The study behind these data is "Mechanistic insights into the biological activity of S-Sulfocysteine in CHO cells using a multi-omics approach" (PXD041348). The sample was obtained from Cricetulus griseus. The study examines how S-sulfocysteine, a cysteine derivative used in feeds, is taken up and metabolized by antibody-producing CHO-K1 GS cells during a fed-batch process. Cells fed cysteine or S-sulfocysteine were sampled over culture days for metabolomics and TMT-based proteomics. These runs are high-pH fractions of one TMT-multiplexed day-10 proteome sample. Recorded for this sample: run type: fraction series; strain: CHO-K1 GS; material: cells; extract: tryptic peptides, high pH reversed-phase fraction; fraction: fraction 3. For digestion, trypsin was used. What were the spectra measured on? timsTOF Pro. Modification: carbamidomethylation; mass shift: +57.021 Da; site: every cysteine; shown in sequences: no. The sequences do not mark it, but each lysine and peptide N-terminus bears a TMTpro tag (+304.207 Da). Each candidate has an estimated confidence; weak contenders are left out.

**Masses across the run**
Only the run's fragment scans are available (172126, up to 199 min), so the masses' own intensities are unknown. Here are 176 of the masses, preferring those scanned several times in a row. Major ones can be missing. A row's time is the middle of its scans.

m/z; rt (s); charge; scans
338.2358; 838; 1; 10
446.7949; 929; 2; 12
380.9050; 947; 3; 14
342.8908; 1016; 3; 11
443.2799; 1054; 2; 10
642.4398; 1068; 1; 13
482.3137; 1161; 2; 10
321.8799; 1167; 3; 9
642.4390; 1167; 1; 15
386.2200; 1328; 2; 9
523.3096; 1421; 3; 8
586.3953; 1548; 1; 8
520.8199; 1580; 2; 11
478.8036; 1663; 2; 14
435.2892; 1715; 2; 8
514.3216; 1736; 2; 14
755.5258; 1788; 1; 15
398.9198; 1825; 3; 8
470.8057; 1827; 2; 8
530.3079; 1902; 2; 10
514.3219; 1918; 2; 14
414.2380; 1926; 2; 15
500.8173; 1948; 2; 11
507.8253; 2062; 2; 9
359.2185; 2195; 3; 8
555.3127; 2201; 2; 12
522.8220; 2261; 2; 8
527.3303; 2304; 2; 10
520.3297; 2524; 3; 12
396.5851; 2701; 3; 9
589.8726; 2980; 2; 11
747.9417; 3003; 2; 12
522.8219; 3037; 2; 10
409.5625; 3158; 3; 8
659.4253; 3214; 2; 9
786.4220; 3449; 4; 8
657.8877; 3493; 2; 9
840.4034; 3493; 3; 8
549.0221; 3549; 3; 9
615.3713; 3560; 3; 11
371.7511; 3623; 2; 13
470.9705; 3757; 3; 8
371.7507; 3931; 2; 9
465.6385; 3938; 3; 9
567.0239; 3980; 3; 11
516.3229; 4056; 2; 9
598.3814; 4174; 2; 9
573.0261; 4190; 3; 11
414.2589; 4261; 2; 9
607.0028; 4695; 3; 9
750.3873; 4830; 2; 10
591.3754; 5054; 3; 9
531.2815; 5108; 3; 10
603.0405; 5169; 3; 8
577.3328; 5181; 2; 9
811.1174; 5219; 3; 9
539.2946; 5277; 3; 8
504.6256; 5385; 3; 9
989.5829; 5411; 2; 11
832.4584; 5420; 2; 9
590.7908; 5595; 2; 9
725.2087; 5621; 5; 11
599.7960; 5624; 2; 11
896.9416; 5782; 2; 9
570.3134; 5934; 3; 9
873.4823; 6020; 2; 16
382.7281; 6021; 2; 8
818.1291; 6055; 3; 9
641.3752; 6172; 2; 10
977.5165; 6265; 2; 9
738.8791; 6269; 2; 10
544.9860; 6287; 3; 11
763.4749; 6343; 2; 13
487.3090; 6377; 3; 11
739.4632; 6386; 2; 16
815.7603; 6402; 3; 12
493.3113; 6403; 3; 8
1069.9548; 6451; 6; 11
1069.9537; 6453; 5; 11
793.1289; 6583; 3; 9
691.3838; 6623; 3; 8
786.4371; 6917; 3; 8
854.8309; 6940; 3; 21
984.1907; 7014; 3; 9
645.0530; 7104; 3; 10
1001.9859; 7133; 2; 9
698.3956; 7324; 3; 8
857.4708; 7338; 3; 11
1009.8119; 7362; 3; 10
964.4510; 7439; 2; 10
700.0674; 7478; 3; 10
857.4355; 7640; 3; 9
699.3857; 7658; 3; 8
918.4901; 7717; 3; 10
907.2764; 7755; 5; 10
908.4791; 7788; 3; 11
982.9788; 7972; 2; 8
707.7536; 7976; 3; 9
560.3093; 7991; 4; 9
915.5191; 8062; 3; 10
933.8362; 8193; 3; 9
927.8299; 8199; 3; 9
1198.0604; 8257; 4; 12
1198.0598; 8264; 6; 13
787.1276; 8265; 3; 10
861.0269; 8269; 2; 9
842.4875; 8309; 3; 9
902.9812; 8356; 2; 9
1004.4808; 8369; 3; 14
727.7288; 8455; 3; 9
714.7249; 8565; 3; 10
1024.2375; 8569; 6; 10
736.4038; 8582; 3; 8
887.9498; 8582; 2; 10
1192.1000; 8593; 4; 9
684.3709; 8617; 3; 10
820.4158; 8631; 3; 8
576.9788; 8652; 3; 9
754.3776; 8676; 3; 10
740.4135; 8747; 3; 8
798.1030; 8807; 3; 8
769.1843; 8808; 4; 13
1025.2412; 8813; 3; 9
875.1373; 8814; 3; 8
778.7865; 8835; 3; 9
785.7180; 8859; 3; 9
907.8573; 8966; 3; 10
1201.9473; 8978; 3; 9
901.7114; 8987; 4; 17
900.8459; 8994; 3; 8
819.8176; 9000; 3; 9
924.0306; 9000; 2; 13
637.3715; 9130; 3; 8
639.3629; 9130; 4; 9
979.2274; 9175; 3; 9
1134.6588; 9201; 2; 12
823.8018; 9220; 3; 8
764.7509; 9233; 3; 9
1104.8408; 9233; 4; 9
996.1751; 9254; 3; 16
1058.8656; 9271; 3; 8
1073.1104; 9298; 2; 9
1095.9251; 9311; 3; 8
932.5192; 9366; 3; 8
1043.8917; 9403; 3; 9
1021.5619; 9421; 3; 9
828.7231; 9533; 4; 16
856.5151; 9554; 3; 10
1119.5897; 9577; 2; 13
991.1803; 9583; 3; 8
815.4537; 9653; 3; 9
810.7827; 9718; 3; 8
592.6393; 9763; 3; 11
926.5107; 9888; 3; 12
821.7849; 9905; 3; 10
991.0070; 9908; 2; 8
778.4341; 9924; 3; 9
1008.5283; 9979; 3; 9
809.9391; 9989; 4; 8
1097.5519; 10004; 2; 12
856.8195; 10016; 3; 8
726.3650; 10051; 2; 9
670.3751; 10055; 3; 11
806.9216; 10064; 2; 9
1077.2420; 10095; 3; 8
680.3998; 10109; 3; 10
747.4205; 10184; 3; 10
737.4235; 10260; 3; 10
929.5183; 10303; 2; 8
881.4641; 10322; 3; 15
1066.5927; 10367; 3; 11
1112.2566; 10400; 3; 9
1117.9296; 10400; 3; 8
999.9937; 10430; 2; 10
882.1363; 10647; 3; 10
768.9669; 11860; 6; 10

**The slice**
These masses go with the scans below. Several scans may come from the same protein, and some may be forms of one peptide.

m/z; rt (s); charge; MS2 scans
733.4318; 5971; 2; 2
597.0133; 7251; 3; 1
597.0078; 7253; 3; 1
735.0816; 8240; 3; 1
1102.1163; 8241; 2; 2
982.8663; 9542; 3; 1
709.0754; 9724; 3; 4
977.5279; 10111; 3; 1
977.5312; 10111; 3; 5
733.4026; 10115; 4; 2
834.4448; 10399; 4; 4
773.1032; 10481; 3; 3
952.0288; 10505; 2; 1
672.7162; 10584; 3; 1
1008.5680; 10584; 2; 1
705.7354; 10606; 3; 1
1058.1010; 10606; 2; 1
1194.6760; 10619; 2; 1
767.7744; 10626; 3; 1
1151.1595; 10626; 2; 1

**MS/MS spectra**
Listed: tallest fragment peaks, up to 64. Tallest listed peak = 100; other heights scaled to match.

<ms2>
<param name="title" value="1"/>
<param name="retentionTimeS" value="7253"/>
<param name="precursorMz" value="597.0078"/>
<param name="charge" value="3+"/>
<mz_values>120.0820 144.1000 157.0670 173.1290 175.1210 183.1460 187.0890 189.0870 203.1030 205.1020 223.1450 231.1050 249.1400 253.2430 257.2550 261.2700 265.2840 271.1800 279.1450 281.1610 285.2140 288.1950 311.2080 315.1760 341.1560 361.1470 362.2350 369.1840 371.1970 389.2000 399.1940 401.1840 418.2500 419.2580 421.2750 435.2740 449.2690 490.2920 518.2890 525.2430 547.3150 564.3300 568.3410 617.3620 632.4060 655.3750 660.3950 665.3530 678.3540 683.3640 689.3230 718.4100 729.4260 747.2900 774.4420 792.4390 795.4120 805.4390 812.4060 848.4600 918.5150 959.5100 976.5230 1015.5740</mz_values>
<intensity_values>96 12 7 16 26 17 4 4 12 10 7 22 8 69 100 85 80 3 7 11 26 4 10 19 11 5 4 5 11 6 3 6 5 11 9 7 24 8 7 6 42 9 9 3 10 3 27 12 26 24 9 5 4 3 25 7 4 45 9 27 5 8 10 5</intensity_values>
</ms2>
Peak identities:
175.1210	y(1)+
271.1800	y(2)-NH3+
419.2580	b(1)+
490.2920	b(2)+
518.2890	y(4)+
547.3150	b(3)+
617.3620	y(5)+
632.4060	a(4)+
660.3950	b(4)+
718.4100	y(6)+
774.4420	b(5)+
805.4390	y(7)+
918.5150	y(8)+
1015.5740	y(9)+
Sequences that fit:
1. NAGLNPISTVTELR - 99%

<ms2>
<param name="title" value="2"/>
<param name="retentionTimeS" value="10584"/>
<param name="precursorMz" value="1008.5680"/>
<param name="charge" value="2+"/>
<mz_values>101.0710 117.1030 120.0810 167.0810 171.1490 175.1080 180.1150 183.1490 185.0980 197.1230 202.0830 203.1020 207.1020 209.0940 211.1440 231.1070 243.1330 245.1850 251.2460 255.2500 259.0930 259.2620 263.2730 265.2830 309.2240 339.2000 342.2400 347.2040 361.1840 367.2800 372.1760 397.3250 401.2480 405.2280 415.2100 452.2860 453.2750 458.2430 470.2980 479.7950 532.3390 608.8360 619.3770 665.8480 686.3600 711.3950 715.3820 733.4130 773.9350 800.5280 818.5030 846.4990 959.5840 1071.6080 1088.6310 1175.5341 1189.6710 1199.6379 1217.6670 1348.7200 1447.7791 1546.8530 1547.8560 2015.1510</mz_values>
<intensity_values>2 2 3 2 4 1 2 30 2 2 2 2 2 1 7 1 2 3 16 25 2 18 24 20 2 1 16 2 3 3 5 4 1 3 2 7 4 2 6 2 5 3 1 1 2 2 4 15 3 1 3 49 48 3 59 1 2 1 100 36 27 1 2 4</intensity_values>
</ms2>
Peak identities:
101.0710	imm. Q
183.1490	internal PL-CO
202.0830	internal SN
211.1440	internal PL
243.1330	internal LE
245.1850	y(2)+
259.0930	internal EE
339.2000	internal QPL
342.2400	y(3)+
372.1760	internal LEE
401.2480	b(2)-H2O+
452.2860	y(4)-H2O+
453.2750	y(4)-NH3+
458.2430	internal MVVQ
470.2980	y(4)+
532.3390	b(3)+
619.3770	b(4)+
733.4130	b(5)+
818.5030	a(6)+
846.4990	b(6)+
959.5840	b(7)+
1071.6080	b(8)-NH3+
1088.6310	b(8)+
1189.6710	a(9)+
1199.6379	b(9)-H2O+
1217.6670	b(9)+
1348.7200	b(10)+
1447.7791	b(11)+
1546.8530	b(12)+
1547.8560	b(12)+ isotope
Sequences that fit:
1. GGISNILEEMVVQPLL - 99%

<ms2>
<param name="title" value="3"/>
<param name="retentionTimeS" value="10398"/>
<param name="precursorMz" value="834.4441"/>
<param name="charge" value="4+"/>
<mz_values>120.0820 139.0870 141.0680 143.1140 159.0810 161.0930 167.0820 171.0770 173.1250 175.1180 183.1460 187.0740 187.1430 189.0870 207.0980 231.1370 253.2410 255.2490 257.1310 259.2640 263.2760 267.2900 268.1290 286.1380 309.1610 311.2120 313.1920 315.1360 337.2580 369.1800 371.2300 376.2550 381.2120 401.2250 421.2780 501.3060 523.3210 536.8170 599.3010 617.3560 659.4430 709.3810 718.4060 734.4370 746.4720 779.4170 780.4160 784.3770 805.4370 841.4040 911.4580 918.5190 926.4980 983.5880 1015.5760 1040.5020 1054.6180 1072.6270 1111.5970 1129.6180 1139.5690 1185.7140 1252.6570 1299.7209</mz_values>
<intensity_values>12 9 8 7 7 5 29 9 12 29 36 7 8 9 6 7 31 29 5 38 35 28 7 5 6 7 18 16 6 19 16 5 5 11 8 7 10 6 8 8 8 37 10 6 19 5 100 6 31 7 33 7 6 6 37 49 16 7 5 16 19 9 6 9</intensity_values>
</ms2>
Against scan 1, the neutral mass is about 1545.75 Da heavier. The peaks in common include scan 1's y(1)+, y(5)+, y(6)+, y(7)+, y(8)+ and y(9)+.
Peak identities:
120.0820	imm. F
161.0930	internal ST-CO
171.0770	internal ST-H2O
175.1180	y(1)+
189.0870	internal ST
268.1290	internal PST-H2O
286.1380	internal PST
376.2550	b(1)+
523.3210	b(2)+
599.3010	internal PSTLAE
617.3560	y(5)+
709.3810	b(4)+
718.4060	y(6)+
780.4160	b(5)+
805.4370	y(7)+
911.4580	b(6)+
918.5190	y(8)+
1015.5760	y(9)+
1040.5020	b(7)+
1111.5970	y(10)-H2O+
1129.6180	y(10)+
1139.5690	b(8)+
1252.6570	b(9)+
1299.7209	y(12)+
Sequences that fit:
1. AFADAMEVIPSTLAENAGLNPISTVTELR - 99%

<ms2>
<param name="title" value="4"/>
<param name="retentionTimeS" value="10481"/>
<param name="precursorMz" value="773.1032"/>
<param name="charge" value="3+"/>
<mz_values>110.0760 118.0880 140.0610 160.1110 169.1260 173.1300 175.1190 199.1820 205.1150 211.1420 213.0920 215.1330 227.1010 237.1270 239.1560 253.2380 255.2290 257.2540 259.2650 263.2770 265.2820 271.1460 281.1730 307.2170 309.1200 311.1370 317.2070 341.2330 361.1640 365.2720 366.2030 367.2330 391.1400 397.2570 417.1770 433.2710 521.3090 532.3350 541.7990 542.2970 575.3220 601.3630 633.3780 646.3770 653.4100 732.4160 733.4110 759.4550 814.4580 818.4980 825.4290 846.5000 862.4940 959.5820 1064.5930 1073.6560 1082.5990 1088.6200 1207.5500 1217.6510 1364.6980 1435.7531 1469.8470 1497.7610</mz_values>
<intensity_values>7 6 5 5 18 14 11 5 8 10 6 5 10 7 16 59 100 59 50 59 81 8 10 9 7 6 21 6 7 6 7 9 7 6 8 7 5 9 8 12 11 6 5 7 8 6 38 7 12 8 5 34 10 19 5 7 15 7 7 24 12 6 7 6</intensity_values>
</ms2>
Relative to scan 2, this peptide measures about 301.17 Da heavier. Shared peaks include that scan's b(3)+, b(5)+, b(6)+, b(7)+, b(8)+ and b(9)+.
Peak identities:
118.0880	y(1)+
205.1150	y(2)+
532.3350	b(3)+
601.3630	b(4)-H2O+
733.4110	b(5)+
818.4980	a(6)+
846.5000	b(6)+
959.5820	b(7)+
1088.6200	b(8)+
1217.6510	b(9)+
1364.6980	b(10)+
Sequences that fit:
1. GGISNILEEM(ox)VVQPLLVSV - 98%

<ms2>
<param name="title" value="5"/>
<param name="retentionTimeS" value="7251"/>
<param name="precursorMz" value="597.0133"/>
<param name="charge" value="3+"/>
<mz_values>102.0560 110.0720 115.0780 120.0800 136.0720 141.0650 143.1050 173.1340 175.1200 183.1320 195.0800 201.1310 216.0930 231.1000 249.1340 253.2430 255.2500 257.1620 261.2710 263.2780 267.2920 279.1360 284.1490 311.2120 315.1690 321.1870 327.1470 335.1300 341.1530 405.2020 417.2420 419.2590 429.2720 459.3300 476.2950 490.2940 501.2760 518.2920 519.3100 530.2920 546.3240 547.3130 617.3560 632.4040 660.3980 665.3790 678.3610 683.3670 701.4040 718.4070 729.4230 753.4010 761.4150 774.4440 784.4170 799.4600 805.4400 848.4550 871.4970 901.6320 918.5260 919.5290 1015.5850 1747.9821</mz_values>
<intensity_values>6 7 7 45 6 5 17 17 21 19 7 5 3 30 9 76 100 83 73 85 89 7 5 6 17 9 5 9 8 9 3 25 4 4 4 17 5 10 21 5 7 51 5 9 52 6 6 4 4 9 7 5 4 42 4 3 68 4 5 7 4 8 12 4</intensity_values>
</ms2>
Same precursor as scan 1 and at about the same time. Shared peaks include scan 1's b(5)+, y(1)+, y(4)+, y(5)+, y(6)+, y(7)+, y(8)+ and y(9)+.
Peak identities:
102.0560	imm. E
175.1200	y(1)+
417.2420	y(3)+
419.2590	b(1)+
490.2940	b(2)+
518.2920	y(4)+
530.2920	b(3)-NH3+
547.3130	b(3)+
617.3560	y(5)+
632.4040	a(4)+
660.3980	b(4)+
718.4070	y(6)+
774.4440	b(5)+
805.4400	y(7)+
871.4970	b(6)+
918.5260	y(8)+
1015.5850	y(9)+
Sequences that fit:
1. NAGLNPISTVTELR - 90%

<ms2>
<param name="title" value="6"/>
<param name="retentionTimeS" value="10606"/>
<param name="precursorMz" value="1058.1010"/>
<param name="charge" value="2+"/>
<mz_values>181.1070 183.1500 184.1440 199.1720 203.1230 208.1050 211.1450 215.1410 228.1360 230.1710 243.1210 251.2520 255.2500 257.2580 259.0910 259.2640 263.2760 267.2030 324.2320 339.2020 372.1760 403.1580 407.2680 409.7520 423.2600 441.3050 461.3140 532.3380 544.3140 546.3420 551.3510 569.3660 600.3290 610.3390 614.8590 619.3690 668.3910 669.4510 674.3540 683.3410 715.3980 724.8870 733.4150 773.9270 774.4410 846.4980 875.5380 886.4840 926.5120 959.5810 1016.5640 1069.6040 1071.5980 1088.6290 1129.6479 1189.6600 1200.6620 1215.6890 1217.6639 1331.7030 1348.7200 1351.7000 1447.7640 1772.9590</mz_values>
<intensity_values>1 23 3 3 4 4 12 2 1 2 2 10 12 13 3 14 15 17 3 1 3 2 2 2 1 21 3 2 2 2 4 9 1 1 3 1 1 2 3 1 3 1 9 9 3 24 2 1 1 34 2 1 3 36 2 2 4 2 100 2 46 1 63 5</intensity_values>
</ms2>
Against scan 2, this peptide measures about 99.07 Da heavier. Recurring here: scan 2's b(4)+, b(5)+, b(6)+, b(7)+, b(8)+, b(9)+, b(10)+ and b(11)+. Shifted by that mass: scan 2's y(3)+ to 441.3050 (y(4)+ here), y(4)+ to 569.3660 (y(5)+ here).
Peak identities:
183.1500	internal PL-CO
211.1450	internal PL
259.0910	internal EE
339.2020	internal QPL
372.1760	internal LEE
441.3050	y(4)+
532.3380	b(3)+
569.3660	y(5)+
619.3690	b(4)+
715.3980	b(5)-H2O+
733.4150	b(5)+
846.4980	b(6)+
959.5810	b(7)+
1071.5980	b(8)-NH3+
1088.6290	b(8)+
1217.6639	b(9)+
1348.7200	b(10)+
1447.7640	b(11)+
Sequences that fit:
1. GGISNILEEMVVQPLLV - 99%

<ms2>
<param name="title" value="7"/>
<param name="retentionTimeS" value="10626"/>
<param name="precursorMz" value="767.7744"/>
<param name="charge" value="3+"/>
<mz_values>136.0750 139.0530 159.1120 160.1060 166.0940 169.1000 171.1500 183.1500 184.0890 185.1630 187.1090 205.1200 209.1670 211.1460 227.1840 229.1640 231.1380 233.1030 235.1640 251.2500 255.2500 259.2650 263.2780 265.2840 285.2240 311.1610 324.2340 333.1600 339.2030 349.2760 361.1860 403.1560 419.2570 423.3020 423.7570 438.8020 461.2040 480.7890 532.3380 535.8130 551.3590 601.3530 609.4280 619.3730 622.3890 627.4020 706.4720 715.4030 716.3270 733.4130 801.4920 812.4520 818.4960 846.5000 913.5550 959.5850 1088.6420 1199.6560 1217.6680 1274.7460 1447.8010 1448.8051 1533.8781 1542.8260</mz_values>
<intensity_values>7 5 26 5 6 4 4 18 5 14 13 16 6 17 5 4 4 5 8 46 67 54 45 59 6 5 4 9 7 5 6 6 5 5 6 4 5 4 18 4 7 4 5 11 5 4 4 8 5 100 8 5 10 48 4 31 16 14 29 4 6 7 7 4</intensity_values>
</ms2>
Relative to scan 4, the neutral mass is about 15.99 Da lighter. Recurring here: that scan's b(3)+, b(5)+, b(6)+, b(7)+, b(8)+, b(9)+ and y(2)+.
Peak identities:
187.1090	y(2)-H2O+
205.1200	y(2)+
339.2030	internal QPL
419.2570	b(2)+
532.3380	b(3)+
601.3530	b(4)-H2O+
619.3730	b(4)+
627.4020	y(6)+
715.4030	b(5)-H2O+
733.4130	b(5)+
846.5000	b(6)+
959.5850	b(7)+
1088.6420	b(8)+
1199.6560	b(9)-H2O+
1217.6680	b(9)+
1447.8010	b(11)+
1448.8051	b(11)+ isotope
Sequences that fit:
1. GGISNILEEMVVQPLLVSV - 99%

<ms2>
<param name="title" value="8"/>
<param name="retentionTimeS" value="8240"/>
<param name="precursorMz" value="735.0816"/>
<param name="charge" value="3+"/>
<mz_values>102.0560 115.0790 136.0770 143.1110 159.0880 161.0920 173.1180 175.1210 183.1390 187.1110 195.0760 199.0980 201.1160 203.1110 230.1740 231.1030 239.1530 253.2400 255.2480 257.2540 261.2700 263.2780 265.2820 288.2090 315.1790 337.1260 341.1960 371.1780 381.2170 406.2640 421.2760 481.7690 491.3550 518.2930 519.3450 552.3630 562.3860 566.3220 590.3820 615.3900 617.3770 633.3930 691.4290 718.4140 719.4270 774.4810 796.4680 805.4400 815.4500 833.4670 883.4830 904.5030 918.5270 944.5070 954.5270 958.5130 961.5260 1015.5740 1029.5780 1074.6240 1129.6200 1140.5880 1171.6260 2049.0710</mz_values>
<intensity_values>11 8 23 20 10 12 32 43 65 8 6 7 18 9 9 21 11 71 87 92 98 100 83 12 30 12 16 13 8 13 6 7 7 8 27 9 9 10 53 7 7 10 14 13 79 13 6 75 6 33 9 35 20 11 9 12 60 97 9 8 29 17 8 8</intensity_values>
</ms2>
Compared with scan 5, this peptide measures about 414.20 Da heavier. The peaks in common include scan 5's y(1)+, y(4)+, y(6)+, y(7)+, y(8)+ and y(9)+. Moved by the same mass: that scan's b(1)+ to 833.4670 (b(5)+ here), b(2)+ to 904.5030 (b(6)+ here), b(3)+ to 961.5260 (b(7)+ here), b(4)+ to 1074.6240 (b(8)+ here).
Peak identities:
102.0560	imm. E
175.1210	y(1)+
406.2640	b(1)+
491.3550	a(2)+
518.2930	y(4)+
519.3450	b(2)+
562.3860	a(3)+
590.3820	b(3)+
691.4290	a(4)+
718.4140	y(6)+
719.4270	b(4)+
805.4400	y(7)+
815.4500	b(5)-H2O+
833.4670	b(5)+
904.5030	b(6)+
918.5270	y(8)+
944.5070	b(7)-NH3+
961.5260	b(7)+
1015.5740	y(9)+
1074.6240	b(8)+
1129.6200	y(10)+
1171.6260	b(9)-NH3+
Sequences that fit:
1. TLAENAGLNPISTVTELR - 99%

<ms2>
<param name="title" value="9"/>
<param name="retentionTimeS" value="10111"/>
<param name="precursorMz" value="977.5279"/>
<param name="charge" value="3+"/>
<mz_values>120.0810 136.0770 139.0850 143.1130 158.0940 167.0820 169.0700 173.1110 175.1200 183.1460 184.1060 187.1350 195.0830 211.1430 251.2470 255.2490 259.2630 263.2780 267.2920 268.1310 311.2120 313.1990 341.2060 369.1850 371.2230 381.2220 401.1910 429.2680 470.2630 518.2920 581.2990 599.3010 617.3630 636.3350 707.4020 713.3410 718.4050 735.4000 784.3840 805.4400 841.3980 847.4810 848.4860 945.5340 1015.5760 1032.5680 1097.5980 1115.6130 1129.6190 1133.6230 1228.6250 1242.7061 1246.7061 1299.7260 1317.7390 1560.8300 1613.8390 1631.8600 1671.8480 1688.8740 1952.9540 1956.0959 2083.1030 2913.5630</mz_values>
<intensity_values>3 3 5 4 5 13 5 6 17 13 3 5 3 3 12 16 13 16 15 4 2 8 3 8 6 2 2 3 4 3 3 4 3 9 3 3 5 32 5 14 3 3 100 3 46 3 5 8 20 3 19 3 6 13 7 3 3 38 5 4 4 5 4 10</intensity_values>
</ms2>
Compared with scan 3, this peptide measures about 404.19 Da lighter. Recurring here: scan 3's y(1)+, y(5)+, y(6)+, y(7)+, y(9)+, y(10)+ and y(12)+. Moved by the same mass: that scan's b(8)+ to 735.4000 (b(4)+ here), b(9)+ to 848.4860 (b(5)+ here).
Peak identities:
158.0940	y(1)-NH3+
175.1200	y(1)+
211.1430	internal IP
470.2630	internal PSTLA
518.2920	y(4)+
599.3010	internal PSTLAE
617.3630	y(5)+
636.3350	b(3)+
707.4020	a(4)+
718.4050	y(6)+
735.4000	b(4)+
805.4400	y(7)+
848.4860	b(5)+
945.5340	b(6)+
1015.5760	y(9)+
1032.5680	b(7)+
1115.6130	b(8)-H2O+
1129.6190	y(10)+
1133.6230	b(8)+
1242.7061	y(11)+
1246.7061	b(9)+
1299.7260	y(12)+
1317.7390	b(10)+
1560.8300	b(12)+
1613.8390	y(15)+
1631.8600	b(13)+
1671.8480	b(14)-NH3+
1688.8740	b(14)+
2083.1030	y(20)+
Sequences that fit:
1. AMEVIPSTLAENAGLNPISTVTELR - 99%

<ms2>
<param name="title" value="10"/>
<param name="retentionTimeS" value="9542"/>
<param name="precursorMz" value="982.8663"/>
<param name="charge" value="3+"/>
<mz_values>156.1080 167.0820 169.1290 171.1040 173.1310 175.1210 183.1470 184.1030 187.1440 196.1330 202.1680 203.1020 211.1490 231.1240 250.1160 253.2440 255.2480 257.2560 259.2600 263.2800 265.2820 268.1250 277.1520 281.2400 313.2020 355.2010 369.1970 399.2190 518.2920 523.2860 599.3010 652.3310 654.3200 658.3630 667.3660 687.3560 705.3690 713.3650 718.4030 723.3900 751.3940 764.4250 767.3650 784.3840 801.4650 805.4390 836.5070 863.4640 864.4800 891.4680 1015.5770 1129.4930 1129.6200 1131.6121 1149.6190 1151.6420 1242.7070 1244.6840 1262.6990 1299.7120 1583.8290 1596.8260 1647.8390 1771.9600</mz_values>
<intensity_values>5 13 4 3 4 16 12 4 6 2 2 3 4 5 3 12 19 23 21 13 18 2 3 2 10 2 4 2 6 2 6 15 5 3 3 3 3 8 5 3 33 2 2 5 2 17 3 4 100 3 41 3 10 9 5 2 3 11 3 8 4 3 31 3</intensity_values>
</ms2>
Against scan 9, the neutral mass is about 16.02 Da heavier. Shared peaks include scan 9's y(1)+, y(4)+, y(6)+, y(7)+, y(9)+, y(10)+, y(11)+ and y(12)+. Moved by the same mass: scan 9's b(8)+ to 1149.6190, b(9)+ to 1262.6990.
Peak identities:
175.1210	y(1)+
518.2920	y(4)+
523.2860	b(2)+
599.3010	internal PSTLAE
652.3310	b(3)+
718.4030	y(6)+
751.3940	b(4)+
805.4390	y(7)+
864.4800	b(5)+
1015.5770	y(9)+
1129.6200	y(10)+
1131.6121	b(8)-H2O+
1149.6190	b(8)+
1242.7070	y(11)+
1244.6840	b(9)-H2O+
1262.6990	b(9)+
1299.7120	y(12)+
1596.8260	y(15)-NH3+
1647.8390	b(13)+
Sequences that fit:
1. AM(ox)EVIPSTLAENAGLNPISTVTELR - 99%

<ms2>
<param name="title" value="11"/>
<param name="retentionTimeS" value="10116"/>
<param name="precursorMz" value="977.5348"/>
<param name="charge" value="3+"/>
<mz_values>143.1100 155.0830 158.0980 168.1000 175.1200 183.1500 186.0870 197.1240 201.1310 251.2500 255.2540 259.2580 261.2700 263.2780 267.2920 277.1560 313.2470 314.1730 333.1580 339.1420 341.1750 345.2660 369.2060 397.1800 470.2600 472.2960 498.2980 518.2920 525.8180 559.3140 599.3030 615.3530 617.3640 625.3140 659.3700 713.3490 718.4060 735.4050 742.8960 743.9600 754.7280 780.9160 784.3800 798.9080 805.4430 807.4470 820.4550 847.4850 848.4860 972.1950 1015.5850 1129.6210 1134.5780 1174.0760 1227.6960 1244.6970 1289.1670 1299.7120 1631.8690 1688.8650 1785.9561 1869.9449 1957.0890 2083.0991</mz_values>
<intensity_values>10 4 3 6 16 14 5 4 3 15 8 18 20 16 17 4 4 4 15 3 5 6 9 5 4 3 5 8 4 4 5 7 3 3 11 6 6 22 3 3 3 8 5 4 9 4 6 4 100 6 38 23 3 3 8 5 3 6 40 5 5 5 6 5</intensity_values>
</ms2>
The same precursor as scan 9 and at about the same time. Recurring here: scan 9's y(4)+, y(5)+, y(6)+, y(7)+, y(9)+, y(10)+, y(12)+ and y(20)+.
Peak identities:
175.1200	y(1)+
186.0870	internal NA
314.1730	internal LAE
470.2600	internal PSTLA
518.2920	y(4)+
599.3030	internal PSTLAE
617.3640	y(5)+
718.4060	y(6)+
735.4050	b(4)+
742.8960	y(14)++
798.9080	y(15)-NH3++
805.4430	y(7)+
848.4860	b(5)+
1015.5850	y(9)+
1129.6210	y(10)+
1299.7120	y(12)+
1631.8690	b(13)+
1688.8650	b(14)+
2083.0991	y(20)+
Sequences that fit:
1. AMEVIPSTLAENAGLNPISTVTELR - 99%

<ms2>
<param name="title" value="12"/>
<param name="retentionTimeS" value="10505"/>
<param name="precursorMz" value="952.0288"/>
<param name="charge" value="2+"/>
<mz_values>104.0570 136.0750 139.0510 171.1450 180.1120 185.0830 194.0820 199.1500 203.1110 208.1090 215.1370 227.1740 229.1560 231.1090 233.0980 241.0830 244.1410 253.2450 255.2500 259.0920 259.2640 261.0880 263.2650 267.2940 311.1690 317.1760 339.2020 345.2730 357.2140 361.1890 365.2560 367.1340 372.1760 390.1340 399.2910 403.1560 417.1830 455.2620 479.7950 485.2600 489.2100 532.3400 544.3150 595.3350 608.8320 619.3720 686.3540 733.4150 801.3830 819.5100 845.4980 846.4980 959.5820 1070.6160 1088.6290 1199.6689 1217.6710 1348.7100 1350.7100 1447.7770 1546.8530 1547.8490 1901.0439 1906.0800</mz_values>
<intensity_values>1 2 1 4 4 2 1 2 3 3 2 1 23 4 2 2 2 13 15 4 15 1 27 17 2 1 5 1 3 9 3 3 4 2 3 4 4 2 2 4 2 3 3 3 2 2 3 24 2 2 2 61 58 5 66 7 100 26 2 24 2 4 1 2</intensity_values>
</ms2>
Against scan 2, this peptide measures about 113.08 Da lighter. Shared peaks include that scan's b(5)+, b(6)+, b(7)+, b(8)+, b(9)+, b(10)+, b(11)+ and b(12)+. Shifted by that mass: that scan's y(3)+ to 229.1560 (y(2)+ here), y(4)+ to 357.2140 (y(3)+ here).
Peak identities:
227.1740	internal IL
229.1560	y(2)+
241.0830	internal EE-H2O
259.0920	internal EE
261.0880	internal EM
339.2020	y(3)-H2O+
357.2140	y(3)+
372.1760	internal LEE
390.1340	internal EEM
485.2600	internal ILEE
532.3400	b(3)+
619.3720	b(4)+
733.4150	b(5)+
846.4980	b(6)+
959.5820	b(7)+
1070.6160	b(8)-H2O+
1088.6290	b(8)+
1199.6689	b(9)-H2O+
1217.6710	b(9)+
1348.7100	b(10)+
1447.7770	b(11)+
1546.8530	b(12)+
1547.8490	b(12)+ isotope
Sequences that fit:
1. GGISNILEEMVVQPL - 99%

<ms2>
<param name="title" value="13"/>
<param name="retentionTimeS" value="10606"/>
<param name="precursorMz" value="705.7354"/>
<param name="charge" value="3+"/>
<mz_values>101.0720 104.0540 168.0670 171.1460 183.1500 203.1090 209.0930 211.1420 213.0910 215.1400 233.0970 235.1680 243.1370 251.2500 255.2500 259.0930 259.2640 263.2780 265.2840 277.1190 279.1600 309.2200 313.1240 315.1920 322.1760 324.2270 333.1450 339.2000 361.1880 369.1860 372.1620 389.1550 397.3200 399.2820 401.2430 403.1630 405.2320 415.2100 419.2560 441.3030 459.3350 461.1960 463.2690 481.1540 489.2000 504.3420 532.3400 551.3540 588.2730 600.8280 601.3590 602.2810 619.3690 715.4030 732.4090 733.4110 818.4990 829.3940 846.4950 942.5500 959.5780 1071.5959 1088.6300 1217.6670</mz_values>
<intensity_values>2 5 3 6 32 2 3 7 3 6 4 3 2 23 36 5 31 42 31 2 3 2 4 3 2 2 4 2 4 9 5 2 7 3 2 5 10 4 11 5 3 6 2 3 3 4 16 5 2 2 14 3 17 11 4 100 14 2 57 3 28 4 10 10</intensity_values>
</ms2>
Same neutral mass as scan 6, in a different charge state and at about the same time. Shared peaks include that scan's b(3)+, b(4)+, b(5)+, b(6)+, b(7)+, b(8)+, b(9)+ and y(4)+.
Peak identities:
104.0540	imm. M
183.1500	internal PL-CO
211.1420	internal PL
259.0930	internal EE
324.2270	internal PLL
339.2000	internal QPL
401.2430	b(2)-H2O+
419.2560	b(2)+
441.3030	y(4)+
489.2000	internal EEMV
504.3420	a(3)+
532.3400	b(3)+
601.3590	b(4)-H2O+
619.3690	b(4)+
715.4030	b(5)-H2O+
733.4110	b(5)+
818.4990	a(6)+
846.4950	b(6)+
942.5500	b(7)-NH3+
959.5780	b(7)+
1071.5959	b(8)-NH3+
1088.6300	b(8)+
1217.6670	b(9)+
Sequences that fit:
1. GGISNILEEMVVQPLLV - 99%

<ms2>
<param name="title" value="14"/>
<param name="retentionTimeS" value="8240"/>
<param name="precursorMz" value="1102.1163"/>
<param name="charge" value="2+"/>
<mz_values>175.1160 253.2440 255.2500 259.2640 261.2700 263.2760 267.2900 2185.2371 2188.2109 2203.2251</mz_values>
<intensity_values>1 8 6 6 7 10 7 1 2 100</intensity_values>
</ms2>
Peak identities:
175.1160	y(1)+
2203.2251	p+
Sequences that fit:
1. TLAENAGLNPISTVTELR - 60%

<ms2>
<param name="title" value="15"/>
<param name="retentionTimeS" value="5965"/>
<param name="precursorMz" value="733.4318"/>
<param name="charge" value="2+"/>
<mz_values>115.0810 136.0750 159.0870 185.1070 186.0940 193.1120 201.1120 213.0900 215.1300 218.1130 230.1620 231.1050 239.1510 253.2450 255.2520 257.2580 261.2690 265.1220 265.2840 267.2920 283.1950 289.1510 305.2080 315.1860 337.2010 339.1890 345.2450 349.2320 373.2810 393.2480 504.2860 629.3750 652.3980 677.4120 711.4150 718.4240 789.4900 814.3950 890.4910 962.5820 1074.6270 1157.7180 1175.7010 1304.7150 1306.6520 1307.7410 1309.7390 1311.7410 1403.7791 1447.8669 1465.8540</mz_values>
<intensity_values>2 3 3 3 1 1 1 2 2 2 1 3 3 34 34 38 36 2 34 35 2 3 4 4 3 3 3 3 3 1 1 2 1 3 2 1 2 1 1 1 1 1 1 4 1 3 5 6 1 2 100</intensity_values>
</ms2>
Peak identities:
677.4120	b(4)+
890.4910	y(8)+
962.5820	b(7)+
1074.6270	y(10)+
1465.8540	p+
Sequences that fit:
1. SALTLATETVR - 55%

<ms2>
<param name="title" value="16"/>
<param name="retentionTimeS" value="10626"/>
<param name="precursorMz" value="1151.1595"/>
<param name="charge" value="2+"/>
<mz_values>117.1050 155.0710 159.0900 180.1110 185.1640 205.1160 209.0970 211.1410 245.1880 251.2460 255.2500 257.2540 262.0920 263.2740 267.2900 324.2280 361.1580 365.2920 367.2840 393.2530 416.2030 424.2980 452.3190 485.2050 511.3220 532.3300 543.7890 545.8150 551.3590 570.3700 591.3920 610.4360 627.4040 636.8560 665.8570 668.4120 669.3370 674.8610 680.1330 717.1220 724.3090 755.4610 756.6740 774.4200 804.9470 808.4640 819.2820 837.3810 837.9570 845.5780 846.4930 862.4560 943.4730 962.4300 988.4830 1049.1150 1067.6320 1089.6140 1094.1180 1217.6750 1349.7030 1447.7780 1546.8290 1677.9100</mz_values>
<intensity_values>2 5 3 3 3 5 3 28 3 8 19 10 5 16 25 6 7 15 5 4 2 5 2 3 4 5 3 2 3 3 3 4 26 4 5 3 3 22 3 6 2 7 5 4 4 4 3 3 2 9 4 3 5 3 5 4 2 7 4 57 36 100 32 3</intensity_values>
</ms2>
Same neutral mass as scan 7, at another charge and at about the same time. The peaks in common include scan 7's b(3)+, b(6)+, b(9)+, b(11)+, y(2)+ and y(6)+.
Peak identities:
205.1160	y(2)+
324.2280	internal PLL
532.3300	b(3)+
627.4040	y(6)+
755.4610	y(7)+
846.4930	b(6)+
1067.6320	y(10)-NH3+
1217.6750	b(9)+
1447.7780	b(11)+
1546.8290	b(12)+
Sequences that fit:
1. GGISNILEEMVVQPLLVSV - 75%

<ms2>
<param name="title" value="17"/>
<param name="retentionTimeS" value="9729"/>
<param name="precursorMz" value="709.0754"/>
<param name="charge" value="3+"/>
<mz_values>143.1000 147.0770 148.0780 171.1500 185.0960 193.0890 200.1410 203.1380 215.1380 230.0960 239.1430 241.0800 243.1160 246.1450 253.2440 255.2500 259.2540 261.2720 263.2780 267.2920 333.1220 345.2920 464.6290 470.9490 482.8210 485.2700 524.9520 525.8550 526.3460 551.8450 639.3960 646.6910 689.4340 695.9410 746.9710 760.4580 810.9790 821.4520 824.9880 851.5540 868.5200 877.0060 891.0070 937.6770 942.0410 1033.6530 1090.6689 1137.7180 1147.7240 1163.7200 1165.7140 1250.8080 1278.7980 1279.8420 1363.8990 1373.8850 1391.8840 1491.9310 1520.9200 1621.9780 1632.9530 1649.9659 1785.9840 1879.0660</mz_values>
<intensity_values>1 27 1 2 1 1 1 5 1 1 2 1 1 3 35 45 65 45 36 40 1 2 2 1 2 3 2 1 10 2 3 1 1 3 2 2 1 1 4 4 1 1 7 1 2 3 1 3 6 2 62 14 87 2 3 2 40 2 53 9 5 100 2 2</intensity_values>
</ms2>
Peak identities:
147.0770	y(1)+
246.1450	y(2)+
482.8210	b(4)++
526.3460	b(5)++
851.5540	b(3)+
891.0070	b(11)++
1033.6530	b(5)-H2O+
1137.7180	a(6)+
1165.7140	b(6)+
1250.8080	a(7)+
1278.7980	b(7)+
1373.8850	b(8)-H2O+
1391.8840	b(8)+
1520.9200	b(9)+
1621.9780	a(10)+
1632.9530	b(10)-NH3+
1649.9659	b(10)+
Sequences that fit:
1. KGGISNILEEMVVQ - 99%

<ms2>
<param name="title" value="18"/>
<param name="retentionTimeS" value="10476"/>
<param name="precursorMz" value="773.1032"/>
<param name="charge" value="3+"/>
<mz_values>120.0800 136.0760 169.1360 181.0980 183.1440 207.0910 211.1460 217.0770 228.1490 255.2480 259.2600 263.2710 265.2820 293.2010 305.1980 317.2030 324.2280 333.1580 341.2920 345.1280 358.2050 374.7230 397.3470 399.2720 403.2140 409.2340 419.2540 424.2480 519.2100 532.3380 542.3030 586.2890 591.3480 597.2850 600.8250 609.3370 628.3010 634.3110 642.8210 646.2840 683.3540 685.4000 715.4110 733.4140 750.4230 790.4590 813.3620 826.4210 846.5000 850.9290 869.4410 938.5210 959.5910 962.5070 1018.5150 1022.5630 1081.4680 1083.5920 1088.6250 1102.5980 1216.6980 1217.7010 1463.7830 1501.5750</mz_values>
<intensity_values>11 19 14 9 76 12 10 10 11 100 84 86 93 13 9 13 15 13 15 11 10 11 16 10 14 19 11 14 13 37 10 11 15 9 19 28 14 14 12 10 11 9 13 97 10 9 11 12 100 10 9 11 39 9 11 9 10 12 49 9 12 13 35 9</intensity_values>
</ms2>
The same precursor as scan 4 and at about the same time. Recurring here: that scan's b(3)+, b(5)+, b(6)+, b(7)+ and b(8)+.
Peak identities:
324.2280	internal PLL
419.2540	b(2)+
519.2100	internal LEEM(ox)
532.3380	b(3)+
715.4110	b(5)-H2O+
733.4140	b(5)+
846.5000	b(6)+
959.5910	b(7)+
1083.5920	y(10)-NH3+
1088.6250	b(8)+
1463.7830	b(11)+
Sequences that fit:
1. GGISNILEEM(ox)VVQPLLVSV - 80%

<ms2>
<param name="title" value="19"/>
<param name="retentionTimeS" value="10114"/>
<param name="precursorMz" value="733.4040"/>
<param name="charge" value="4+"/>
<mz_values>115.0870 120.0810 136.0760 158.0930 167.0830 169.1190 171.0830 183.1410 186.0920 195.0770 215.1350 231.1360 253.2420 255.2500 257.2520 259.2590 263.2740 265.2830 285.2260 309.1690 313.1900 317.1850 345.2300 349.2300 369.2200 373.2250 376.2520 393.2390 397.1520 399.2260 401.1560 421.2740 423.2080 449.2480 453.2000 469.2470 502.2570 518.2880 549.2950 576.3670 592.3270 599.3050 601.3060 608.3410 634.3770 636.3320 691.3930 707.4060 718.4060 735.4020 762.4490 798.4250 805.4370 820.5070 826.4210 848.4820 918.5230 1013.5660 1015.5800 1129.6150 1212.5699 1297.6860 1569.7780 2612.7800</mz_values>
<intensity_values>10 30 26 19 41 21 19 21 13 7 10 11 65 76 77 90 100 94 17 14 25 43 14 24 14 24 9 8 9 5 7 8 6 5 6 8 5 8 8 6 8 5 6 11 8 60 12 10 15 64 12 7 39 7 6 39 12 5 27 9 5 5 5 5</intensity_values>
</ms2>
The same neutral mass as scan 11, at another charge and at about the same time. The peaks in common include scan 11's b(4)+, b(5)+, y(4)+, y(6)+, y(7)+, y(9)+ and y(10)+.
Peak identities:
158.0930	y(1)-NH3+
376.2520	b(1)+
518.2880	y(4)+
599.3050	internal PSTLAE
608.3410	a(3)+
636.3320	b(3)+
707.4060	a(4)+
718.4060	y(6)+
735.4020	b(4)+
798.4250	y(15)-H2O++
805.4370	y(7)+
848.4820	b(5)+
918.5230	y(8)+
1015.5800	y(9)+
1129.6150	y(10)+
Sequences that fit:
1. AMEVIPSTLAENAGLNPISTVTELR - 90%

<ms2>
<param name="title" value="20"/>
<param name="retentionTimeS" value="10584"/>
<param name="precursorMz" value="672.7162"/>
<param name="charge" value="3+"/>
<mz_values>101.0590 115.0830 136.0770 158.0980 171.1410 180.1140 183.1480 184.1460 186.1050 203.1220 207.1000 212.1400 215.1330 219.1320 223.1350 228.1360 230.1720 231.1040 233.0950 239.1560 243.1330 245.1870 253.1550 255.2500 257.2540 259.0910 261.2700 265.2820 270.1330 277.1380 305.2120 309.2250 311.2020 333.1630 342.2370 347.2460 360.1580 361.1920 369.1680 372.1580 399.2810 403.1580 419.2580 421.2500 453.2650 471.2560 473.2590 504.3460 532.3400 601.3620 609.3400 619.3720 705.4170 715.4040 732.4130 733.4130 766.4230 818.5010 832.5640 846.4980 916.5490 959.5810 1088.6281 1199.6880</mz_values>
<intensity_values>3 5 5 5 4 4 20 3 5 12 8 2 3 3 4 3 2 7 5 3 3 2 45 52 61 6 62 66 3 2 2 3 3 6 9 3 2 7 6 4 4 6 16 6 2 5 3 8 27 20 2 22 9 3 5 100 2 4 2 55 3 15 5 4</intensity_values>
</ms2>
The same neutral mass as scan 2, at another charge and at about the same time. Recurring here: that scan's b(3)+, b(4)+, b(5)+, b(6)+, b(7)+, b(8)+, y(2)+ and y(3)+.
Peak identities:
245.1870	y(2)+
305.2120	cleaved tag
342.2370	y(3)+
360.1580	internal EMV
419.2580	b(2)+
453.2650	y(4)-NH3+
504.3460	a(3)+
532.3400	b(3)+
601.3620	b(4)-H2O+
619.3720	b(4)+
705.4170	a(5)+
715.4040	b(5)-H2O+
733.4130	b(5)+
818.5010	a(6)+
846.4980	b(6)+
959.5810	b(7)+
1088.6281	b(8)+
Sequences that fit:
1. GGISNILEEMVVQPLL - 99%

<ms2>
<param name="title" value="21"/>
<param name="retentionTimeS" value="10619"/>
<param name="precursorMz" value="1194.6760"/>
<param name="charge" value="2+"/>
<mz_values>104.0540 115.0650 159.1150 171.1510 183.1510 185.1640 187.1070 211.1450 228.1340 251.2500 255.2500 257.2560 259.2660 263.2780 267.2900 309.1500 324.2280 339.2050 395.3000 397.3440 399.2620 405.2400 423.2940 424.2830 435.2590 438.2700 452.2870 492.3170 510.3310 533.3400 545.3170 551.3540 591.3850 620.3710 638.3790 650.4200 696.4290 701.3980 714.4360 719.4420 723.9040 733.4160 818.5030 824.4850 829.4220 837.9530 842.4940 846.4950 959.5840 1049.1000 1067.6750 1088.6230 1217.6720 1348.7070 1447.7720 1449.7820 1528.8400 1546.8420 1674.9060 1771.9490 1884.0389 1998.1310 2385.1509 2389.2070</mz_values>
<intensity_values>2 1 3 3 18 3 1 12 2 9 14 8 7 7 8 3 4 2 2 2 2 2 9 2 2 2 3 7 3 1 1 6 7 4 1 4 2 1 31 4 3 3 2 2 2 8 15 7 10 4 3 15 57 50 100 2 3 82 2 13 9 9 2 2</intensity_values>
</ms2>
Relative to scan 7, the neutral mass is about 87.04 Da heavier. The peaks in common include that scan's b(5)+, b(6)+, b(7)+, b(8)+, b(9)+ and b(11)+. Shifted by that mass: scan 7's y(6)+ to 714.4360 (y(7)+ here).
Peak identities:
104.0540	imm. M
187.1070	y(2)-H2O+
211.1450	internal PL
228.1340	internal NI
324.2280	internal PLL
399.2620	internal LVSV
423.2940	internal PLLV
438.2700	internal VQPL
452.2870	internal QPLL
510.3310	internal PLLVS
696.4290	y(7)-H2O+
714.4360	y(7)+
733.4160	b(5)+
818.5030	a(6)+
824.4850	y(8)-H2O+
842.4940	y(8)+
846.4950	b(6)+
959.5840	b(7)+
1088.6230	b(8)+
1217.6720	b(9)+
1348.7070	b(10)+
1447.7720	b(11)+
1528.8400	b(12)-H2O+
1546.8420	b(12)+
1674.9060	b(13)+
1771.9490	b(14)+
1998.1310	b(16)+
Sequences that fit:
1. GGISNILEEMVVQPLLVSVS - 99%

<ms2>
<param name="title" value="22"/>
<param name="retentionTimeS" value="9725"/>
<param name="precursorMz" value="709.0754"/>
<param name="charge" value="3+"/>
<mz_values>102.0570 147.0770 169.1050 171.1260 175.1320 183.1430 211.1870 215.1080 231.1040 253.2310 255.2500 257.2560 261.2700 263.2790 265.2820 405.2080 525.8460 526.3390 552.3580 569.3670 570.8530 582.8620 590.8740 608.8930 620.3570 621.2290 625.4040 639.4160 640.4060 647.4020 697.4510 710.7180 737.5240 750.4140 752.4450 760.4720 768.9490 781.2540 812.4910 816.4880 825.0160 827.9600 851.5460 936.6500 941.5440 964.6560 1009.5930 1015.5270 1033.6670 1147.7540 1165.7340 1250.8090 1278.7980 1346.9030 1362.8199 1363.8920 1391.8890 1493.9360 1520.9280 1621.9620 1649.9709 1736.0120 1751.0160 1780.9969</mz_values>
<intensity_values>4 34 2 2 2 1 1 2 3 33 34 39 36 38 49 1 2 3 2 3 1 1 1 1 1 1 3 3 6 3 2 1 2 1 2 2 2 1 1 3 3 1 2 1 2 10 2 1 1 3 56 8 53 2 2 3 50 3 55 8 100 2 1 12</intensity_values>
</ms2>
Same precursor as scan 17 and at about the same time. Shared peaks include scan 17's b(3)+, b(5)++, b(6)+, b(7)+, b(8)+, b(9)+, b(10)+ and y(1)+.
Peak identities:
147.0770	y(1)+
526.3390	b(5)++
737.5240	b(1)+
752.4450	b(9)-NH3++
816.4880	b(10)-H2O++
851.5460	b(3)+
936.6500	a(4)+
964.6560	b(4)+
1033.6670	b(5)-H2O+
1165.7340	b(6)+
1250.8090	a(7)+
1278.7980	b(7)+
1363.8920	a(8)+
1391.8890	b(8)+
1520.9280	b(9)+
1649.9709	b(10)+
1780.9969	b(11)+
Sequences that fit:
1. KGGISNILEEMVVQ - 99%

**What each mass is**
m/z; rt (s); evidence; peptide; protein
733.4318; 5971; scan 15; SALTLATETVR (uncertain); Cct4, if the peptide is right
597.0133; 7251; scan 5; NAGLNPISTVTELR; Cct4
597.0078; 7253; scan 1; NAGLNPISTVTELR; Cct4
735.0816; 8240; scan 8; TLAENAGLNPISTVTELR; Cct4
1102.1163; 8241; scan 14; TLAENAGLNPISTVTELR (uncertain); Cct4, if the peptide is right
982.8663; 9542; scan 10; AM(ox)EVIPSTLAENAGLNPISTVTELR; Cct4
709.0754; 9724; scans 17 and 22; KGGISNILEEMVVQ; Cct4
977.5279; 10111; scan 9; AMEVIPSTLAENAGLNPISTVTELR; Cct4
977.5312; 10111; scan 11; AMEVIPSTLAENAGLNPISTVTELR; Cct4
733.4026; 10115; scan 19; AMEVIPSTLAENAGLNPISTVTELR; Cct4
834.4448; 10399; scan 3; AFADAMEVIPSTLAENAGLNPISTVTELR; Cct4
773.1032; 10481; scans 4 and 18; GGISNILEEM(ox)VVQPLLVSV; Cct4
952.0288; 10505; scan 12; GGISNILEEMVVQPL; Cct4
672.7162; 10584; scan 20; GGISNILEEMVVQPLL; Cct4
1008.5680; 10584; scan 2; GGISNILEEMVVQPLL; Cct4
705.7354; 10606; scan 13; GGISNILEEMVVQPLLV; Cct4
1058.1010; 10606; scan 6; GGISNILEEMVVQPLLV; Cct4
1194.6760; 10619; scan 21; GGISNILEEMVVQPLLVSVS; Cct4
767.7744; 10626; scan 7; GGISNILEEMVVQPLLVSV; Cct4
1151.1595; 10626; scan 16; GGISNILEEMVVQPLLVSV (uncertain); Cct4, if the peptide is right

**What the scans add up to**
- Scans 1, 2, 3, 4, 5, 6, 7, 8, 9, 10, 11, 12, 13, 17, 19, 20, 21 and 22: 10 peptides of T-complex protein 1 subunit delta (Cct4, A0A8C2MDL6). These scans cover residues 453-481 and 497-517 of its 539 residues. Scans 14, 15, 16 and 18 may belong here too.